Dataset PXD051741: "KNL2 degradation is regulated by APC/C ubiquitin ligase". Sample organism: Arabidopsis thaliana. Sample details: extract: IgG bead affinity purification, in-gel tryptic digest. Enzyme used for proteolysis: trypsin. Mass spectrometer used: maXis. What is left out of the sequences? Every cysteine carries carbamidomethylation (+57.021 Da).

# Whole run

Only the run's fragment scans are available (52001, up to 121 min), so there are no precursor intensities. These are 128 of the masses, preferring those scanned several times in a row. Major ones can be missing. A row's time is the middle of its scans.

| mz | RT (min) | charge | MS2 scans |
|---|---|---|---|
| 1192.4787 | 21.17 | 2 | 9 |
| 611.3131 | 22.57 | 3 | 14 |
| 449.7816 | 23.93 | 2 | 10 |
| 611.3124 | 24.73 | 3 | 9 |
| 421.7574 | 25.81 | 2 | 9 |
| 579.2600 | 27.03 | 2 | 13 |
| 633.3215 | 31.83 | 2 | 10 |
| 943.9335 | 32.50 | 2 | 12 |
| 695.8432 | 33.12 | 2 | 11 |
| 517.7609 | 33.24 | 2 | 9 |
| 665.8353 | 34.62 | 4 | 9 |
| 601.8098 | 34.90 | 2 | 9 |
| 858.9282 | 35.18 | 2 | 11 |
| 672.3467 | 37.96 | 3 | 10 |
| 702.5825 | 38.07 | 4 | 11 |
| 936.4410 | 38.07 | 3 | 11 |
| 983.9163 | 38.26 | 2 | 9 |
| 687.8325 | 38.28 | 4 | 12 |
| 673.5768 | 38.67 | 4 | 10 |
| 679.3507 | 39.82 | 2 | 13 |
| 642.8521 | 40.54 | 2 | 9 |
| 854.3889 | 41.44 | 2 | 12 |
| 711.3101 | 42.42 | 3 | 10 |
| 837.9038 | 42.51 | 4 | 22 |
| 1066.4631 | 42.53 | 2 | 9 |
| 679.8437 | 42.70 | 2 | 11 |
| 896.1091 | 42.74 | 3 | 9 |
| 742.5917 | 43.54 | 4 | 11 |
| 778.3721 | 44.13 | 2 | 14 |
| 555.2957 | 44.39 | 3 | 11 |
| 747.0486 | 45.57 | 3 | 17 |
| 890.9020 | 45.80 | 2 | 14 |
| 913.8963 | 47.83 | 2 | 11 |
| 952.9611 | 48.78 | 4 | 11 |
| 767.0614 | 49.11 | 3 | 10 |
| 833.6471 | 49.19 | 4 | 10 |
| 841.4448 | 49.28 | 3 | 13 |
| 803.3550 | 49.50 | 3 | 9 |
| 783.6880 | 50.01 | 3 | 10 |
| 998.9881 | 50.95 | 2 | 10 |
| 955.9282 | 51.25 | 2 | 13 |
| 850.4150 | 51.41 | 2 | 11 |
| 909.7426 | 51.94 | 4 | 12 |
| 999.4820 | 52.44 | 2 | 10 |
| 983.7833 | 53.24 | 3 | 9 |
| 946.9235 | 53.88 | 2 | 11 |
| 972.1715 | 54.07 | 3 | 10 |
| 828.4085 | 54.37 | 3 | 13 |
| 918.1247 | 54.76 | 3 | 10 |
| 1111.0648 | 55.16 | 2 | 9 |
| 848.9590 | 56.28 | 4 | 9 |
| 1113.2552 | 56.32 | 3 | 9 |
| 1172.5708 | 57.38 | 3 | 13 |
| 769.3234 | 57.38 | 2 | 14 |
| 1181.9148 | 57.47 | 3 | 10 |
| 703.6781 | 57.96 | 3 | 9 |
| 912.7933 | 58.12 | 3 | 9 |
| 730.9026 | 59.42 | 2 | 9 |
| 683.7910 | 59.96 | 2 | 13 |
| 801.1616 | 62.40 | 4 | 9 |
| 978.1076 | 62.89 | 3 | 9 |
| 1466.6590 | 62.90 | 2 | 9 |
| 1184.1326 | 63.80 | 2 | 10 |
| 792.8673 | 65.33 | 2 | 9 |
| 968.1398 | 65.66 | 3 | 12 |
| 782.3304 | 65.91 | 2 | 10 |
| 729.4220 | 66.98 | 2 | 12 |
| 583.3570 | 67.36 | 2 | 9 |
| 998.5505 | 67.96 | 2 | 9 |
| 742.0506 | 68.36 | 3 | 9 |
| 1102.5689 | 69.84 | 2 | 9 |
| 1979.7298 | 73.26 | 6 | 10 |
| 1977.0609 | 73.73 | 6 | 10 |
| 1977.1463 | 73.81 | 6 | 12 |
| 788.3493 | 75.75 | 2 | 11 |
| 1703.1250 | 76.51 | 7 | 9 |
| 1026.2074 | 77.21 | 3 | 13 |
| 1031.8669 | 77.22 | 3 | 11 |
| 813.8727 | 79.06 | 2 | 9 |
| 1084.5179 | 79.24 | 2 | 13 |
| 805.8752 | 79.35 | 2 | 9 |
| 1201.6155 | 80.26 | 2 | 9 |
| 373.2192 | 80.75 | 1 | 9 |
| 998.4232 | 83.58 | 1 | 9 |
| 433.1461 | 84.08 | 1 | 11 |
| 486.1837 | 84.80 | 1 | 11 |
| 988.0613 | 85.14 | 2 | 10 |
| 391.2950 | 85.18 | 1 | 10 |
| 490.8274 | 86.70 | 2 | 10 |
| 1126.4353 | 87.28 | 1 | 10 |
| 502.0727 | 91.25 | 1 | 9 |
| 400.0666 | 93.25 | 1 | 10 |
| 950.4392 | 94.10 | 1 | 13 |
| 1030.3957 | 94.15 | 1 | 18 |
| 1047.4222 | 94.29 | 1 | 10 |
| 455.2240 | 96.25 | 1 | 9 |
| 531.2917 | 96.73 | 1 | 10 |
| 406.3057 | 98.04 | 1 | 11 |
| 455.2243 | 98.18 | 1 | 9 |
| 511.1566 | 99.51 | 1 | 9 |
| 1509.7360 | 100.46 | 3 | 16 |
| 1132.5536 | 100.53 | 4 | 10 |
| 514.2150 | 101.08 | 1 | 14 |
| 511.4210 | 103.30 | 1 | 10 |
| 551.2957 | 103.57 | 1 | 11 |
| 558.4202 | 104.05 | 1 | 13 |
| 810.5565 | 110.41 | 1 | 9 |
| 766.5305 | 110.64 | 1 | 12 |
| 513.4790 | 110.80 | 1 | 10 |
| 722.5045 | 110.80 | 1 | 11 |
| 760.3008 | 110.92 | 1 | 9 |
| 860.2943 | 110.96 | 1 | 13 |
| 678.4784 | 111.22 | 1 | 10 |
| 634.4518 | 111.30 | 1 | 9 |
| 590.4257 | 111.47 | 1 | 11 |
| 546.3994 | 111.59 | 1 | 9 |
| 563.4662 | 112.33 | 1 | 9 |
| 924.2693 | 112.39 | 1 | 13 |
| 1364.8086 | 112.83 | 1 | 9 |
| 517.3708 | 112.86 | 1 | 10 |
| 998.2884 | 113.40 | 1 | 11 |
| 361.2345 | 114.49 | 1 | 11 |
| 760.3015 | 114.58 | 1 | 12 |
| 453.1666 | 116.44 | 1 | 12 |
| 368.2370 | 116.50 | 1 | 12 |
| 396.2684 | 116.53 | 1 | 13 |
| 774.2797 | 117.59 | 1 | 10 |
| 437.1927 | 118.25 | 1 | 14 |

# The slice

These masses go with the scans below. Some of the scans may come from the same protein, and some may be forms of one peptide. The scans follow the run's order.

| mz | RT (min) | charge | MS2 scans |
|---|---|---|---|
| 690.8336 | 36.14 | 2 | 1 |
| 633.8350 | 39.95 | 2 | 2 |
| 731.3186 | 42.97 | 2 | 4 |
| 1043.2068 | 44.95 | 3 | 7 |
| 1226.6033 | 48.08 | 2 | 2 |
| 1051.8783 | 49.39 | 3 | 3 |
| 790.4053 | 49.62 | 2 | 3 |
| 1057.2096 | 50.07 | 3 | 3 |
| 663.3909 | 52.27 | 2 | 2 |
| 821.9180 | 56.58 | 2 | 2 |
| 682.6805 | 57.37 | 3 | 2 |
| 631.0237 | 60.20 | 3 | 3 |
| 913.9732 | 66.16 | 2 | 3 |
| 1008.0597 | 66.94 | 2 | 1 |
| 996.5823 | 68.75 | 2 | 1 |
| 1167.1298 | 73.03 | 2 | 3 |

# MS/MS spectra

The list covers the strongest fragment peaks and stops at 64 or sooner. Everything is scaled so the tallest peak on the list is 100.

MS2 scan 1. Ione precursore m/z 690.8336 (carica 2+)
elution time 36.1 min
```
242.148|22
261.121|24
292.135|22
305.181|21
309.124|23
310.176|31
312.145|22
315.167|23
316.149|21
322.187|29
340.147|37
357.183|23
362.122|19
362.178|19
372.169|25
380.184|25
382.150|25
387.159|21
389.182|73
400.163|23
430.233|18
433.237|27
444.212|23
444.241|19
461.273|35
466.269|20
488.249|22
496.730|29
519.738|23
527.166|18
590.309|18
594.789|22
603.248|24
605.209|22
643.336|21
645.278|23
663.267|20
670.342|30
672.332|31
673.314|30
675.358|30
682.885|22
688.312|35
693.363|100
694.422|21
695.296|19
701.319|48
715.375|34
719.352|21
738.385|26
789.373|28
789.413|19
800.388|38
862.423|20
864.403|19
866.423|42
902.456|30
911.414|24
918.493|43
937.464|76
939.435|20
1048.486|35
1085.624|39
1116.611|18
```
Labelled peaks: y4+ = 461.27, y5+ = 590.31, y6+ = 719.35, y7+ = 866.42, y8+ = 937.46, b3+ = 316.15, b4+ = 444.21, y4-NH3+ = 444.24, y9-NH3+ = 1048.49, b6-NH3+ = 645.28
Best hit: SDLQAFEESNIK
Conf.: 99%
Protein: Probable E3 ubiquitin-protein ligase ARI13 (ARI13, Q9FFN9)

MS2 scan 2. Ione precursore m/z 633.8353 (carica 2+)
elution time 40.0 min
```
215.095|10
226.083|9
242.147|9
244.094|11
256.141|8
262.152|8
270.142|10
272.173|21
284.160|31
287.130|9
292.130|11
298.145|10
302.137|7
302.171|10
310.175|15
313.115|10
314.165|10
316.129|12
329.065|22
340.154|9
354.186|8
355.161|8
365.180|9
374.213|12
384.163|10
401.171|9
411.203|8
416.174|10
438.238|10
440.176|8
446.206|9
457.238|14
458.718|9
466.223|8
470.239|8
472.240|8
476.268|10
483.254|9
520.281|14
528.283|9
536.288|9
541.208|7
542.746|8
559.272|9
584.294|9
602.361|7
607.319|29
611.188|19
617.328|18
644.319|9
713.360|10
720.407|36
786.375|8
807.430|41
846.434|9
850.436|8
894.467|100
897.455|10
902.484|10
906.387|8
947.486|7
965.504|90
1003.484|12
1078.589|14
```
Labelled peaks: y2+ = 272.17, y4+ = 520.28, y5+ = 607.32, y6+ = 720.41, y7+ = 807.43, y9+ = 965.50, y9++ = 483.25, y10+ = 1078.59, b3+ = 302.17, b9+ = 894.47, y9-H2O+ = 947.49, b3-H2O+ = 284.16
Best hit: TSIASSLSFTPR
Conf.: 99%
Protein: Protein EARLY FLOWERING 5 (ELF5, Q9LV14)

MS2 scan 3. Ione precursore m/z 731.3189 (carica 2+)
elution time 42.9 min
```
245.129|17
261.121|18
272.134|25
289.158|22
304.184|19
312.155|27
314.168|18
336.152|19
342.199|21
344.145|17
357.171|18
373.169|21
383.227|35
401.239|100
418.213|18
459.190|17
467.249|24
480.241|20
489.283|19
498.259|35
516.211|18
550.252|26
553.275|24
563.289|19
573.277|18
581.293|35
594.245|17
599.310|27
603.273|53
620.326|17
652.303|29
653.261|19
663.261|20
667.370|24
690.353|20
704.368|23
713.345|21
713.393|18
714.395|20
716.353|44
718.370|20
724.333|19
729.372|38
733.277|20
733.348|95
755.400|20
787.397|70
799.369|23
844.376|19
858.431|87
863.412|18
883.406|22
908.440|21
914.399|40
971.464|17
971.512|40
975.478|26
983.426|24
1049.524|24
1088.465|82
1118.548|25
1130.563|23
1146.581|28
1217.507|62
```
Labelled peaks: y2+ = 289.16, y5+ = 652.30, y6+ = 799.37, y7+ = 914.40, y9+ = 1088.47, y10+ = 1217.51, b2+ = 245.13, b6+ = 663.26, y2-NH3+ = 272.13, y8-H2O+ = 983.43
Best hit: FPESSDFTFDNR
Conf.: 99%
Protein: Protein EARLY FLOWERING 5 (ELF5, Q9LV14)

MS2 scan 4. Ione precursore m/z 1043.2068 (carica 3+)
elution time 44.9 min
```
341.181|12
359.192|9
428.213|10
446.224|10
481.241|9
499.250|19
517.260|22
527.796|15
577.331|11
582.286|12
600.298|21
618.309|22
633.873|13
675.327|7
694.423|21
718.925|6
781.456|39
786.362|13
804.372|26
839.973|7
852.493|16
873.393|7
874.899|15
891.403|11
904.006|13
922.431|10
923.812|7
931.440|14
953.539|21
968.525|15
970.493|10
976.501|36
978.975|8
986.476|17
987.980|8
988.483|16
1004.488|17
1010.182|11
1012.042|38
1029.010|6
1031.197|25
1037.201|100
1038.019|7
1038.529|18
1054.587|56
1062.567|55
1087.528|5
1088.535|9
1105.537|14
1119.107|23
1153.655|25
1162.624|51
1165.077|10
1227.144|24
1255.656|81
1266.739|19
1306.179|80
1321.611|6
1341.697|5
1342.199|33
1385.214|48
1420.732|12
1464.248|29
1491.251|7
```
Labelled peaks: y6+ = 694.42, y7+ = 781.46, y8+ = 852.49, y9+ = 953.54, y10+ = 1054.59, y10++ = 527.80, y11+ = 1153.66, y11++ = 577.33, y12+ = 1266.74, y12++ = 633.87, y14++ = 718.93, y16++ = 839.97, y17++ = 904.01, y18++ = 968.53, y19++ = 1012.04, y20++ = 1062.57, y21++ = 1119.11, y22++ = 1162.62, y23++ = 1227.14, y24++ = 1255.66, y25++ = 1306.18, y26++ = 1341.70, y27++ = 1385.21, y28++ = 1420.73, y29++ = 1464.25, y29+++ = 976.50, y30+++ = 1010.18, b4+ = 359.19, b5+ = 446.22, b6+ = 517.26, b7+ = 618.31, b8+ = 675.33, b9+ = 804.37, b10+ = 891.40, b11+ = 1004.49, b12+ = 1105.54, b14+ = 1321.61, b30++ = 1491.25, b4-H2O+ = 341.18, b5-H2O+ = 428.21, b6-H2O+ = 499.25, b7-H2O+ = 600.30, b9-H2O+ = 786.36, b10-H2O+ = 873.39, b11-H2O+ = 986.48, b12-H2O+ = 1087.53, parent-H2O+++ = 1037.20
Best hit: VTSASATGESLTSEQQNGLLVTTASPHSLLK
Conf.: 99%
Protein: Kinetochore-associated protein KNL-2 homolog (KNL2, F4KCE9)

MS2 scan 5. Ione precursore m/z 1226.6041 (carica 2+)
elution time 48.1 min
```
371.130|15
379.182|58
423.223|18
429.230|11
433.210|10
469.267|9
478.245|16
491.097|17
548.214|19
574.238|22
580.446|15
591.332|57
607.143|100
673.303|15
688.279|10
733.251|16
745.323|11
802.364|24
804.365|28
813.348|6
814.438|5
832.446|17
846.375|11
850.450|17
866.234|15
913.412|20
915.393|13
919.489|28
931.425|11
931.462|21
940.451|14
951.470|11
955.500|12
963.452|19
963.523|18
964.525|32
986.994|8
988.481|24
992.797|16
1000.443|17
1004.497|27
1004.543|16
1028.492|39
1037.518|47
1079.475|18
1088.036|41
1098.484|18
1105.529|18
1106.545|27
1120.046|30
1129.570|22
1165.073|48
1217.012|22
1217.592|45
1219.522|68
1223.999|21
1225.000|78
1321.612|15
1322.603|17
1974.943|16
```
Against scan 4, this peptide measures about 675.40 Da lighter. The peaks in common include that scan's b9+, b11+, b12+ and b14+. Moved by the same mass: scan 4's y10+ to 379.18 (y4+ here), y11+ to 478.25 (y5+ here), y12+ to 591.33 (y6+ here).
Labelled peaks: y4+ = 379.18, y5+ = 478.25, y6+ = 591.33, b9+ = 804.37, b11+ = 1004.50, b12+ = 1105.53, b14+ = 1321.61, b20+ = 1974.94, parent-H2O++ = 1217.59
Best hit: VTSASATGESLTSEQQNGLLVTTAS
Conf.: 90%
Protein: Kinetochore-associated protein KNL-2 homolog (KNL2, F4KCE9)

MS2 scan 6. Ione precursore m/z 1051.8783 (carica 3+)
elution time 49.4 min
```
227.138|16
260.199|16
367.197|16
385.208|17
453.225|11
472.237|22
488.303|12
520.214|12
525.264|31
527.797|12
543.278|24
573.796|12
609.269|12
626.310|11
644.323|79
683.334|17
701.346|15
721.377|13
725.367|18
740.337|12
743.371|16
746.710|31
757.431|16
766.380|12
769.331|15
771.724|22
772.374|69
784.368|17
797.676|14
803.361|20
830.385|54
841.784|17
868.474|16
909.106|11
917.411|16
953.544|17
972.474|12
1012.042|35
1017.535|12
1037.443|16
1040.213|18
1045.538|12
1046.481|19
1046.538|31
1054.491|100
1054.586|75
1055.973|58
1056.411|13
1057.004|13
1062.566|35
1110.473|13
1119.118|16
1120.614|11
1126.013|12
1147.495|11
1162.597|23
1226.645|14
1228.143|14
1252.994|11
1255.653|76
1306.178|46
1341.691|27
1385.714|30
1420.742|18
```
Labelled peaks: y2+ = 260.20, y9+ = 953.54, y10+ = 1054.59, y10++ = 527.80, y19++ = 1012.04, y20++ = 1062.57, y21++ = 1119.12, y24++ = 1255.65, y25++ = 1306.18, y26++ = 1341.69, y28++ = 1420.74, b2+ = 227.14, b4+ = 385.21, b5+ = 472.24, b6+ = 543.28, b7+ = 644.32, b8+ = 701.35, b9+ = 830.39, b10+ = 917.41, b4-H2O+ = 367.20, b6-H2O+ = 525.26, b7-H2O+ = 626.31, b8-H2O+ = 683.33
Best hit: [+26.0157]-VTSASATGESLTSEQQNGLLVTTASPHSLLK
Conf.: 40%
Protein: Kinetochore-associated protein KNL-2 homolog (KNL2, F4KCE9), if the peptide is right

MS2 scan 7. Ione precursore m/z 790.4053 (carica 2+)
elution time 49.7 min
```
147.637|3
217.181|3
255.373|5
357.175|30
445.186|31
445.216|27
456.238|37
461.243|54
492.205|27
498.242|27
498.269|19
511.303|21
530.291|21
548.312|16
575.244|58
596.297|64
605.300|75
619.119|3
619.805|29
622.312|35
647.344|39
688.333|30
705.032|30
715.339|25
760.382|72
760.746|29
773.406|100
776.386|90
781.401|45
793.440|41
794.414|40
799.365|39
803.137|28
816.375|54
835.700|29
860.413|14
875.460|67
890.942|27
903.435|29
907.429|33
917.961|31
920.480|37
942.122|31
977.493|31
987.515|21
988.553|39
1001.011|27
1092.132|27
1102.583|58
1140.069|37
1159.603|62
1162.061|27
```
Labelled peaks: y4+ = 461.24, y6+ = 647.34, y7+ = 776.39, y8+ = 875.46, y10+ = 1102.58, y11+ = 1159.60, b6-NH3+ = 575.24, b7-NH3+ = 688.33, parent-H2O++ = 781.40
Best hit: YGSLGNLVESVASQR
Conf.: 99%
Protein: Uncharacterized protein F14G9.10 (F14G9.10, Q9C7K4)

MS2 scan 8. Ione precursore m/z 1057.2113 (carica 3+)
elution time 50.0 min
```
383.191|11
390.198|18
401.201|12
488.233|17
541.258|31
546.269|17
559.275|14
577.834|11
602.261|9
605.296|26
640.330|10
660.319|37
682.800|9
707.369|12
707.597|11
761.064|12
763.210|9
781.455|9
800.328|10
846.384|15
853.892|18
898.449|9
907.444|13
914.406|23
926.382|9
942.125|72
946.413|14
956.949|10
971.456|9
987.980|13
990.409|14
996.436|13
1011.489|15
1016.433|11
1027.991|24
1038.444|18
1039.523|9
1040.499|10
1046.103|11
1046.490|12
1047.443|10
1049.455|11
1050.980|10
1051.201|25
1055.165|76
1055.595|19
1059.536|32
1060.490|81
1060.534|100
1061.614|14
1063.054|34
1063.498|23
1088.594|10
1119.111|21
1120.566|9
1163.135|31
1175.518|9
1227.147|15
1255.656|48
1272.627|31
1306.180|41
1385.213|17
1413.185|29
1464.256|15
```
Labelled peaks: y7+ = 781.46, y21++ = 1119.11, y23++ = 1227.15, y24++ = 1255.66, y25++ = 1306.18, y27++ = 1385.21, y29++ = 1464.26, b4+ = 401.20, b5+ = 488.23, b6+ = 559.28, b7+ = 660.32, b9+ = 846.38, b11+ = 1046.49, b4-H2O+ = 383.19, b6-H2O+ = 541.26, parent-H2O+++ = 1051.20
Best hit: [+42.0106]-VTSASATGESLTSEQQNGLLVTTASPHSLLK
Conf.: 40%
Protein: Kinetochore-associated protein KNL-2 homolog (KNL2, F4KCE9), if the peptide is right

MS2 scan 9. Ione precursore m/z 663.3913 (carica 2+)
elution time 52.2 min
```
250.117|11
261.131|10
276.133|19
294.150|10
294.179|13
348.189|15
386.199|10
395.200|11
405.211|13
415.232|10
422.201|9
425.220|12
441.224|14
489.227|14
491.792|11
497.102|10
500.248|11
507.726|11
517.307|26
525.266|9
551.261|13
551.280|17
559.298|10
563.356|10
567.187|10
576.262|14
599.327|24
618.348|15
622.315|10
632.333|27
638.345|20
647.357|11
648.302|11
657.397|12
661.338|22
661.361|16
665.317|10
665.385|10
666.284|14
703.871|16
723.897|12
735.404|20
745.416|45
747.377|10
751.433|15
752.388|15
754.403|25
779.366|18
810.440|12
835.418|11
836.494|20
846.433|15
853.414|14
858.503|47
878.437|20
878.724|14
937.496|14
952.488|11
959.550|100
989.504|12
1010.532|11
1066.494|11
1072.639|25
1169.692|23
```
Labelled peaks: y5+ = 517.31, y6+ = 632.33, y7+ = 745.42, y8+ = 858.50, y9+ = 959.55, y10+ = 1072.64, y11+ = 1169.69, b6-H2O+ = 563.36
Best hit: GVPITLLDTAGIR
Conf.: 99%
Protein: hypothetical protein (AT9943_LOCUS5793, A0A7G2E5H3)
Likely also present: ELAFQLAEQFK [z=2] - y2+ = 294.18, y4+ = 551.28, y5+ = 622.32, y6+ = 735.40, y8+ = 1010.53

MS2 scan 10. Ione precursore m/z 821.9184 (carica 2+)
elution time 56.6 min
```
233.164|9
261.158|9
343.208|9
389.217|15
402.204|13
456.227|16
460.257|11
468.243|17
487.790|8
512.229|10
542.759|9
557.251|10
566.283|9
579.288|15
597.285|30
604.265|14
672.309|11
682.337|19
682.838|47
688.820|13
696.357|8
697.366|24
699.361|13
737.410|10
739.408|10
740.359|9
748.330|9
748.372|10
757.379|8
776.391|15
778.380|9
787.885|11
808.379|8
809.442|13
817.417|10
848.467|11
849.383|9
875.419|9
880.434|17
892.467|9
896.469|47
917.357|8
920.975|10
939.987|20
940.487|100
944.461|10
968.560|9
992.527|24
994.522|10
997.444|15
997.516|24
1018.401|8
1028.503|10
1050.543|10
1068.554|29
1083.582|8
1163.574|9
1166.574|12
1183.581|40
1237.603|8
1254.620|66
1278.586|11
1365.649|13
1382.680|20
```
Labelled peaks: y4+ = 468.24, y5+ = 597.29, y6+ = 696.36, y7+ = 809.44, y8+ = 896.47, y9+ = 997.52, y10+ = 1068.55, y11+ = 1183.58, y12+ = 1254.62, y13+ = 1382.68, b2+ = 261.16, b3+ = 389.22, b4+ = 460.26, y10-H2O+ = 1050.54, y12-NH3+ = 1237.60, y13-NH3+ = 1365.65, y13-H2O++ = 682.84, a2+ = 233.16
Best hit: FLQADATSLVESFSK
Conf.: 99%
Protein: Probable E3 ubiquitin-protein ligase ARI13 (ARI13, Q9FFN9)

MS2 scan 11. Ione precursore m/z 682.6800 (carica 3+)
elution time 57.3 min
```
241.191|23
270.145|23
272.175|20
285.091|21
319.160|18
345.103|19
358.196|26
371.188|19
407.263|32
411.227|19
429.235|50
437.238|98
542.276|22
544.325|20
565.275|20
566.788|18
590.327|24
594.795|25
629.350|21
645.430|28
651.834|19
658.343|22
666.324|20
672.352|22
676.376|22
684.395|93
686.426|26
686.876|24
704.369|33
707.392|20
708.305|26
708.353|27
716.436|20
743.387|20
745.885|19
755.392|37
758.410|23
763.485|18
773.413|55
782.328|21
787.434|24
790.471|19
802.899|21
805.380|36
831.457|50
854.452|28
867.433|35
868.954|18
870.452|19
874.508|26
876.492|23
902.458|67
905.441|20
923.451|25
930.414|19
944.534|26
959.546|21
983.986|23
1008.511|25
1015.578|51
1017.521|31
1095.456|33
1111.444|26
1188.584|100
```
Labelled peaks: y3+ = 407.26, y4+ = 544.33, y5+ = 707.39, y6+ = 854.45, y7+ = 1017.52, y9+ = 1188.58, y9++ = 594.80, y11++ = 708.35, y15++ = 923.45
Best hit: VTIETSNIGNYFYHFIK
Conf.: 99%
Protein: Probable E3 ubiquitin-protein ligase ARI13 (ARI13, Q9FFN9)

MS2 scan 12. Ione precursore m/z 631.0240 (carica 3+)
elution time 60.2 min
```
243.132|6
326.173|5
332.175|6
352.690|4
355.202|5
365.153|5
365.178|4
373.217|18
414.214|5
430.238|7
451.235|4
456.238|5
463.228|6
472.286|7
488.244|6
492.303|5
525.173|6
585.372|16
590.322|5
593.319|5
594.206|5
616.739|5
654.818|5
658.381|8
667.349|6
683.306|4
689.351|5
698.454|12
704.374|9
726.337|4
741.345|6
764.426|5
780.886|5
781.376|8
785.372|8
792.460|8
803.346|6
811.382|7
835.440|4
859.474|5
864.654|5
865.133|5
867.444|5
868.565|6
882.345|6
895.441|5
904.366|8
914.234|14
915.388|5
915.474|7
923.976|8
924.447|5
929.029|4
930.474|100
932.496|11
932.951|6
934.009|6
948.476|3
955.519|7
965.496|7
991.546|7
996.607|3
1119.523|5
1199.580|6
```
Labelled peaks: y3+ = 373.22, y4+ = 472.29, y5+ = 585.37, y6+ = 698.45, y8+ = 868.57, y9+ = 996.61, b3+ = 326.17, b6+ = 683.31, b8+ = 895.44
Best hit: IDPENNVIQAVILVPTR
Conf.: 99%
Protein: DEAD-box ATP-dependent RNA helicase 6 (RH6, Q94BV4)

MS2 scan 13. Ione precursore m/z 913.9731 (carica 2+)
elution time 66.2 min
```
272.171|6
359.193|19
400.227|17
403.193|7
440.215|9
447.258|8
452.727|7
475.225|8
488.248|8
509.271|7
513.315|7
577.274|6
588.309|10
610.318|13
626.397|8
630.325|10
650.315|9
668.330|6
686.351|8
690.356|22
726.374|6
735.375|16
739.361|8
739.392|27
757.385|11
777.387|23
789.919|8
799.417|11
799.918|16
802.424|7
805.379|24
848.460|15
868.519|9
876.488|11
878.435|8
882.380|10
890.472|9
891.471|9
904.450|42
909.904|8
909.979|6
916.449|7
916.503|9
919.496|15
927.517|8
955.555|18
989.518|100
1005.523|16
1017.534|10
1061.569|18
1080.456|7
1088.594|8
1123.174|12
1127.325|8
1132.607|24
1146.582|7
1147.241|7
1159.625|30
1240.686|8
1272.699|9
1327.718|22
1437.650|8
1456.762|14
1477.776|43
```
Labelled peaks: y8+ = 989.52, y9+ = 1088.59, y10+ = 1159.63, y11+ = 1272.70, y14++ = 799.92, b6+ = 668.33, b7+ = 739.36, b6-H2O+ = 650.32, int(PDNI) = 440.22, int(PDNIAV) = 610.32
Best hit: EVPDNIAVPAFWEAIR
Conf.: 90%
Protein: Inositol 1,3,4-trisphosphate 5/6-kinase 4 (ITPK4, O80568)

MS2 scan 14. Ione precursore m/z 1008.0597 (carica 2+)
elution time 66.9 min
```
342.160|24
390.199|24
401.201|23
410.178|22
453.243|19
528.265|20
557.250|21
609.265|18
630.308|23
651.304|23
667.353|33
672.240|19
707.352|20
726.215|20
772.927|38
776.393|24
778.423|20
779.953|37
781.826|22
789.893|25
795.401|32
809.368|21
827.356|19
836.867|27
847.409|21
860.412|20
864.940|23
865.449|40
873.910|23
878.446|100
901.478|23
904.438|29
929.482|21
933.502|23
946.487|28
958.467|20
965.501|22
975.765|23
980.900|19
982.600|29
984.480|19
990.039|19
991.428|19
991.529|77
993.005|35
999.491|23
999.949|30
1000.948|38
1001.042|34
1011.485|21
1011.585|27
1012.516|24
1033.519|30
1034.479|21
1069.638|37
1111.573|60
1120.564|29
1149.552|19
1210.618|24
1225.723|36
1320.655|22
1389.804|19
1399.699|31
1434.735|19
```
Labelled peaks: y10+ = 982.60, y11+ = 1069.64, y13+ = 1225.72, b5+ = 528.27, b8+ = 847.41, b9+ = 946.49, b10+ = 1033.52
Best hit: LEGEVVYGVSPVLAALSVGR
Conf.: 90%
Protein: rRNA methyltransferase 1, mitochondrial (At2g19870, Q8W497)

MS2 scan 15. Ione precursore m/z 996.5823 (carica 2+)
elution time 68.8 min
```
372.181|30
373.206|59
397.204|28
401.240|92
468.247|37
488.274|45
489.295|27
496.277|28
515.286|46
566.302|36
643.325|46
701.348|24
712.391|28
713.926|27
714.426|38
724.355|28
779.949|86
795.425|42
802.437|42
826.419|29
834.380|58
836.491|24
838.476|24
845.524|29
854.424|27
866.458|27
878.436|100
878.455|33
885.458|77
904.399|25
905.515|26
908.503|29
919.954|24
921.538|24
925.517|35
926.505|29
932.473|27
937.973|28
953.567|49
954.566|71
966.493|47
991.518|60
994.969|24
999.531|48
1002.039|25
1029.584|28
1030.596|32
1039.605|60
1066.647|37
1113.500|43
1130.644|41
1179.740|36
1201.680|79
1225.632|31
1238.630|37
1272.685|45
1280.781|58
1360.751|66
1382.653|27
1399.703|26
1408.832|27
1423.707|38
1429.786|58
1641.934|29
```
Labelled peaks: y3+ = 373.21, y9+ = 953.57, y10+ = 1066.65, y11+ = 1179.74, y12+ = 1280.78, y13+ = 1408.83, b6+ = 712.39, b8+ = 926.51, b9+ = 1039.61, b7-H2O+ = 795.43, b8-H2O+ = 908.50
Best hit: VLEELQTLLPASVIIPEK
Conf.: 90%
Protein: WD repeat-containing protein 26 homolog (WDR26, Q9FNN2)

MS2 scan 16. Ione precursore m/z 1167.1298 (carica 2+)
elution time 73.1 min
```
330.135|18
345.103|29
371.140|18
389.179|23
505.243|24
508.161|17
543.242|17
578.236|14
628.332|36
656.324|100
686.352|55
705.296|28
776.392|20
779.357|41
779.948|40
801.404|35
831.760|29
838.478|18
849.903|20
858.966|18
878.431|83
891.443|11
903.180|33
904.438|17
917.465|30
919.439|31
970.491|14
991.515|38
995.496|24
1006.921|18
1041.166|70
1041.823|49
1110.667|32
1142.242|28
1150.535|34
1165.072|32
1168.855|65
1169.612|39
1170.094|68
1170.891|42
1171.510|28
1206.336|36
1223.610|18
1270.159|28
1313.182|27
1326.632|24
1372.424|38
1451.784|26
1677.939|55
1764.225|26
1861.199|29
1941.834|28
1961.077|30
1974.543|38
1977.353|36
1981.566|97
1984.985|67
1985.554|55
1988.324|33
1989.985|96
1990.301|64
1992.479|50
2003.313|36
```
Labelled peaks: y9+ = 1110.67, y14+ = 1677.94, b6+ = 543.24, b7+ = 656.32, b10+ = 995.50, b12+ = 1223.61, a7+ = 628.33
Best hit: GDLGAELPIEEVPLLQEEIIR
Conf.: 60%
Protein: Plastidial pyruvate kinase 3, chloroplastic (PKP3, Q93Z53), if the peptide is right

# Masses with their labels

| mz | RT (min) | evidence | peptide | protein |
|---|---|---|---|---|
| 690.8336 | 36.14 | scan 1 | SDLQAFEESNIK | ARI13 |
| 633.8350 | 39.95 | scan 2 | TSIASSLSFTPR | ELF5 |
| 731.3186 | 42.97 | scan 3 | FPESSDFTFDNR | ELF5 |
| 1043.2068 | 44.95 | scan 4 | VTSASATGESLTSEQQNGLLVTTASPHSLLK | KNL2 |
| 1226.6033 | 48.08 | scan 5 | VTSASATGESLTSEQQNGLLVTTAS | KNL2 |
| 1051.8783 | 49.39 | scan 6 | [+26.0157]-VTSASATGESLTSEQQNGLLVTTASPHSLLK (only a guess) | KNL2, if the peptide is right |
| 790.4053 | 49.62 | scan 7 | YGSLGNLVESVASQR | F14G9.10 |
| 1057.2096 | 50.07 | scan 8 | [+42.0106]-VTSASATGESLTSEQQNGLLVTTASPHSLLK (only a guess) | KNL2, if the peptide is right |
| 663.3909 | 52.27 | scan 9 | GVPITLLDTAGIR | hypothetical protein (A0A7G2E5H3) |
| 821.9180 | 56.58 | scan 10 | FLQADATSLVESFSK | ARI13 |
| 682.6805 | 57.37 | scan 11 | VTIETSNIGNYFYHFIK | ARI13 |
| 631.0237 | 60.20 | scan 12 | IDPENNVIQAVILVPTR | RH6 |
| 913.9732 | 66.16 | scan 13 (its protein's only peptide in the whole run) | EVPDNIAVPAFWEAIR | ITPK4 (rests on one peptide) |
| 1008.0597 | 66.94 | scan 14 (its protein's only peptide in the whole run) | LEGEVVYGVSPVLAALSVGR | rRNA methyltransferase 1, mitochondrial (Q8W497) (rests on one peptide) |
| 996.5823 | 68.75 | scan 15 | VLEELQTLLPASVIIPEK | WDR26 |
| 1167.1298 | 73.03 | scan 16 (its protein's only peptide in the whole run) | GDLGAELPIEEVPLLQEEIIR (uncertain) | PKP3, if the peptide is right (rests on one peptide) |

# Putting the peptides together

- Scans 1, 10 and 11: 3 peptides of Probable E3 ubiquitin-protein ligase ARI13 (ARI13, Q9FFN9). These scans cover residues 364-375, 425-439 and 463-479 of its 536 residues.
- Scans 2 and 3: 2 peptides of Protein EARLY FLOWERING 5 (ELF5, Q9LV14). These scans cover residues 263-274 and 466-477 of its 520 residues.
- Scans 4 and 5: 2 peptides of Kinetochore-associated protein KNL-2 homolog (KNL2, F4KCE9). These scans cover residues 302-332 of its 598 residues. Scans 6 and 8 may belong here too.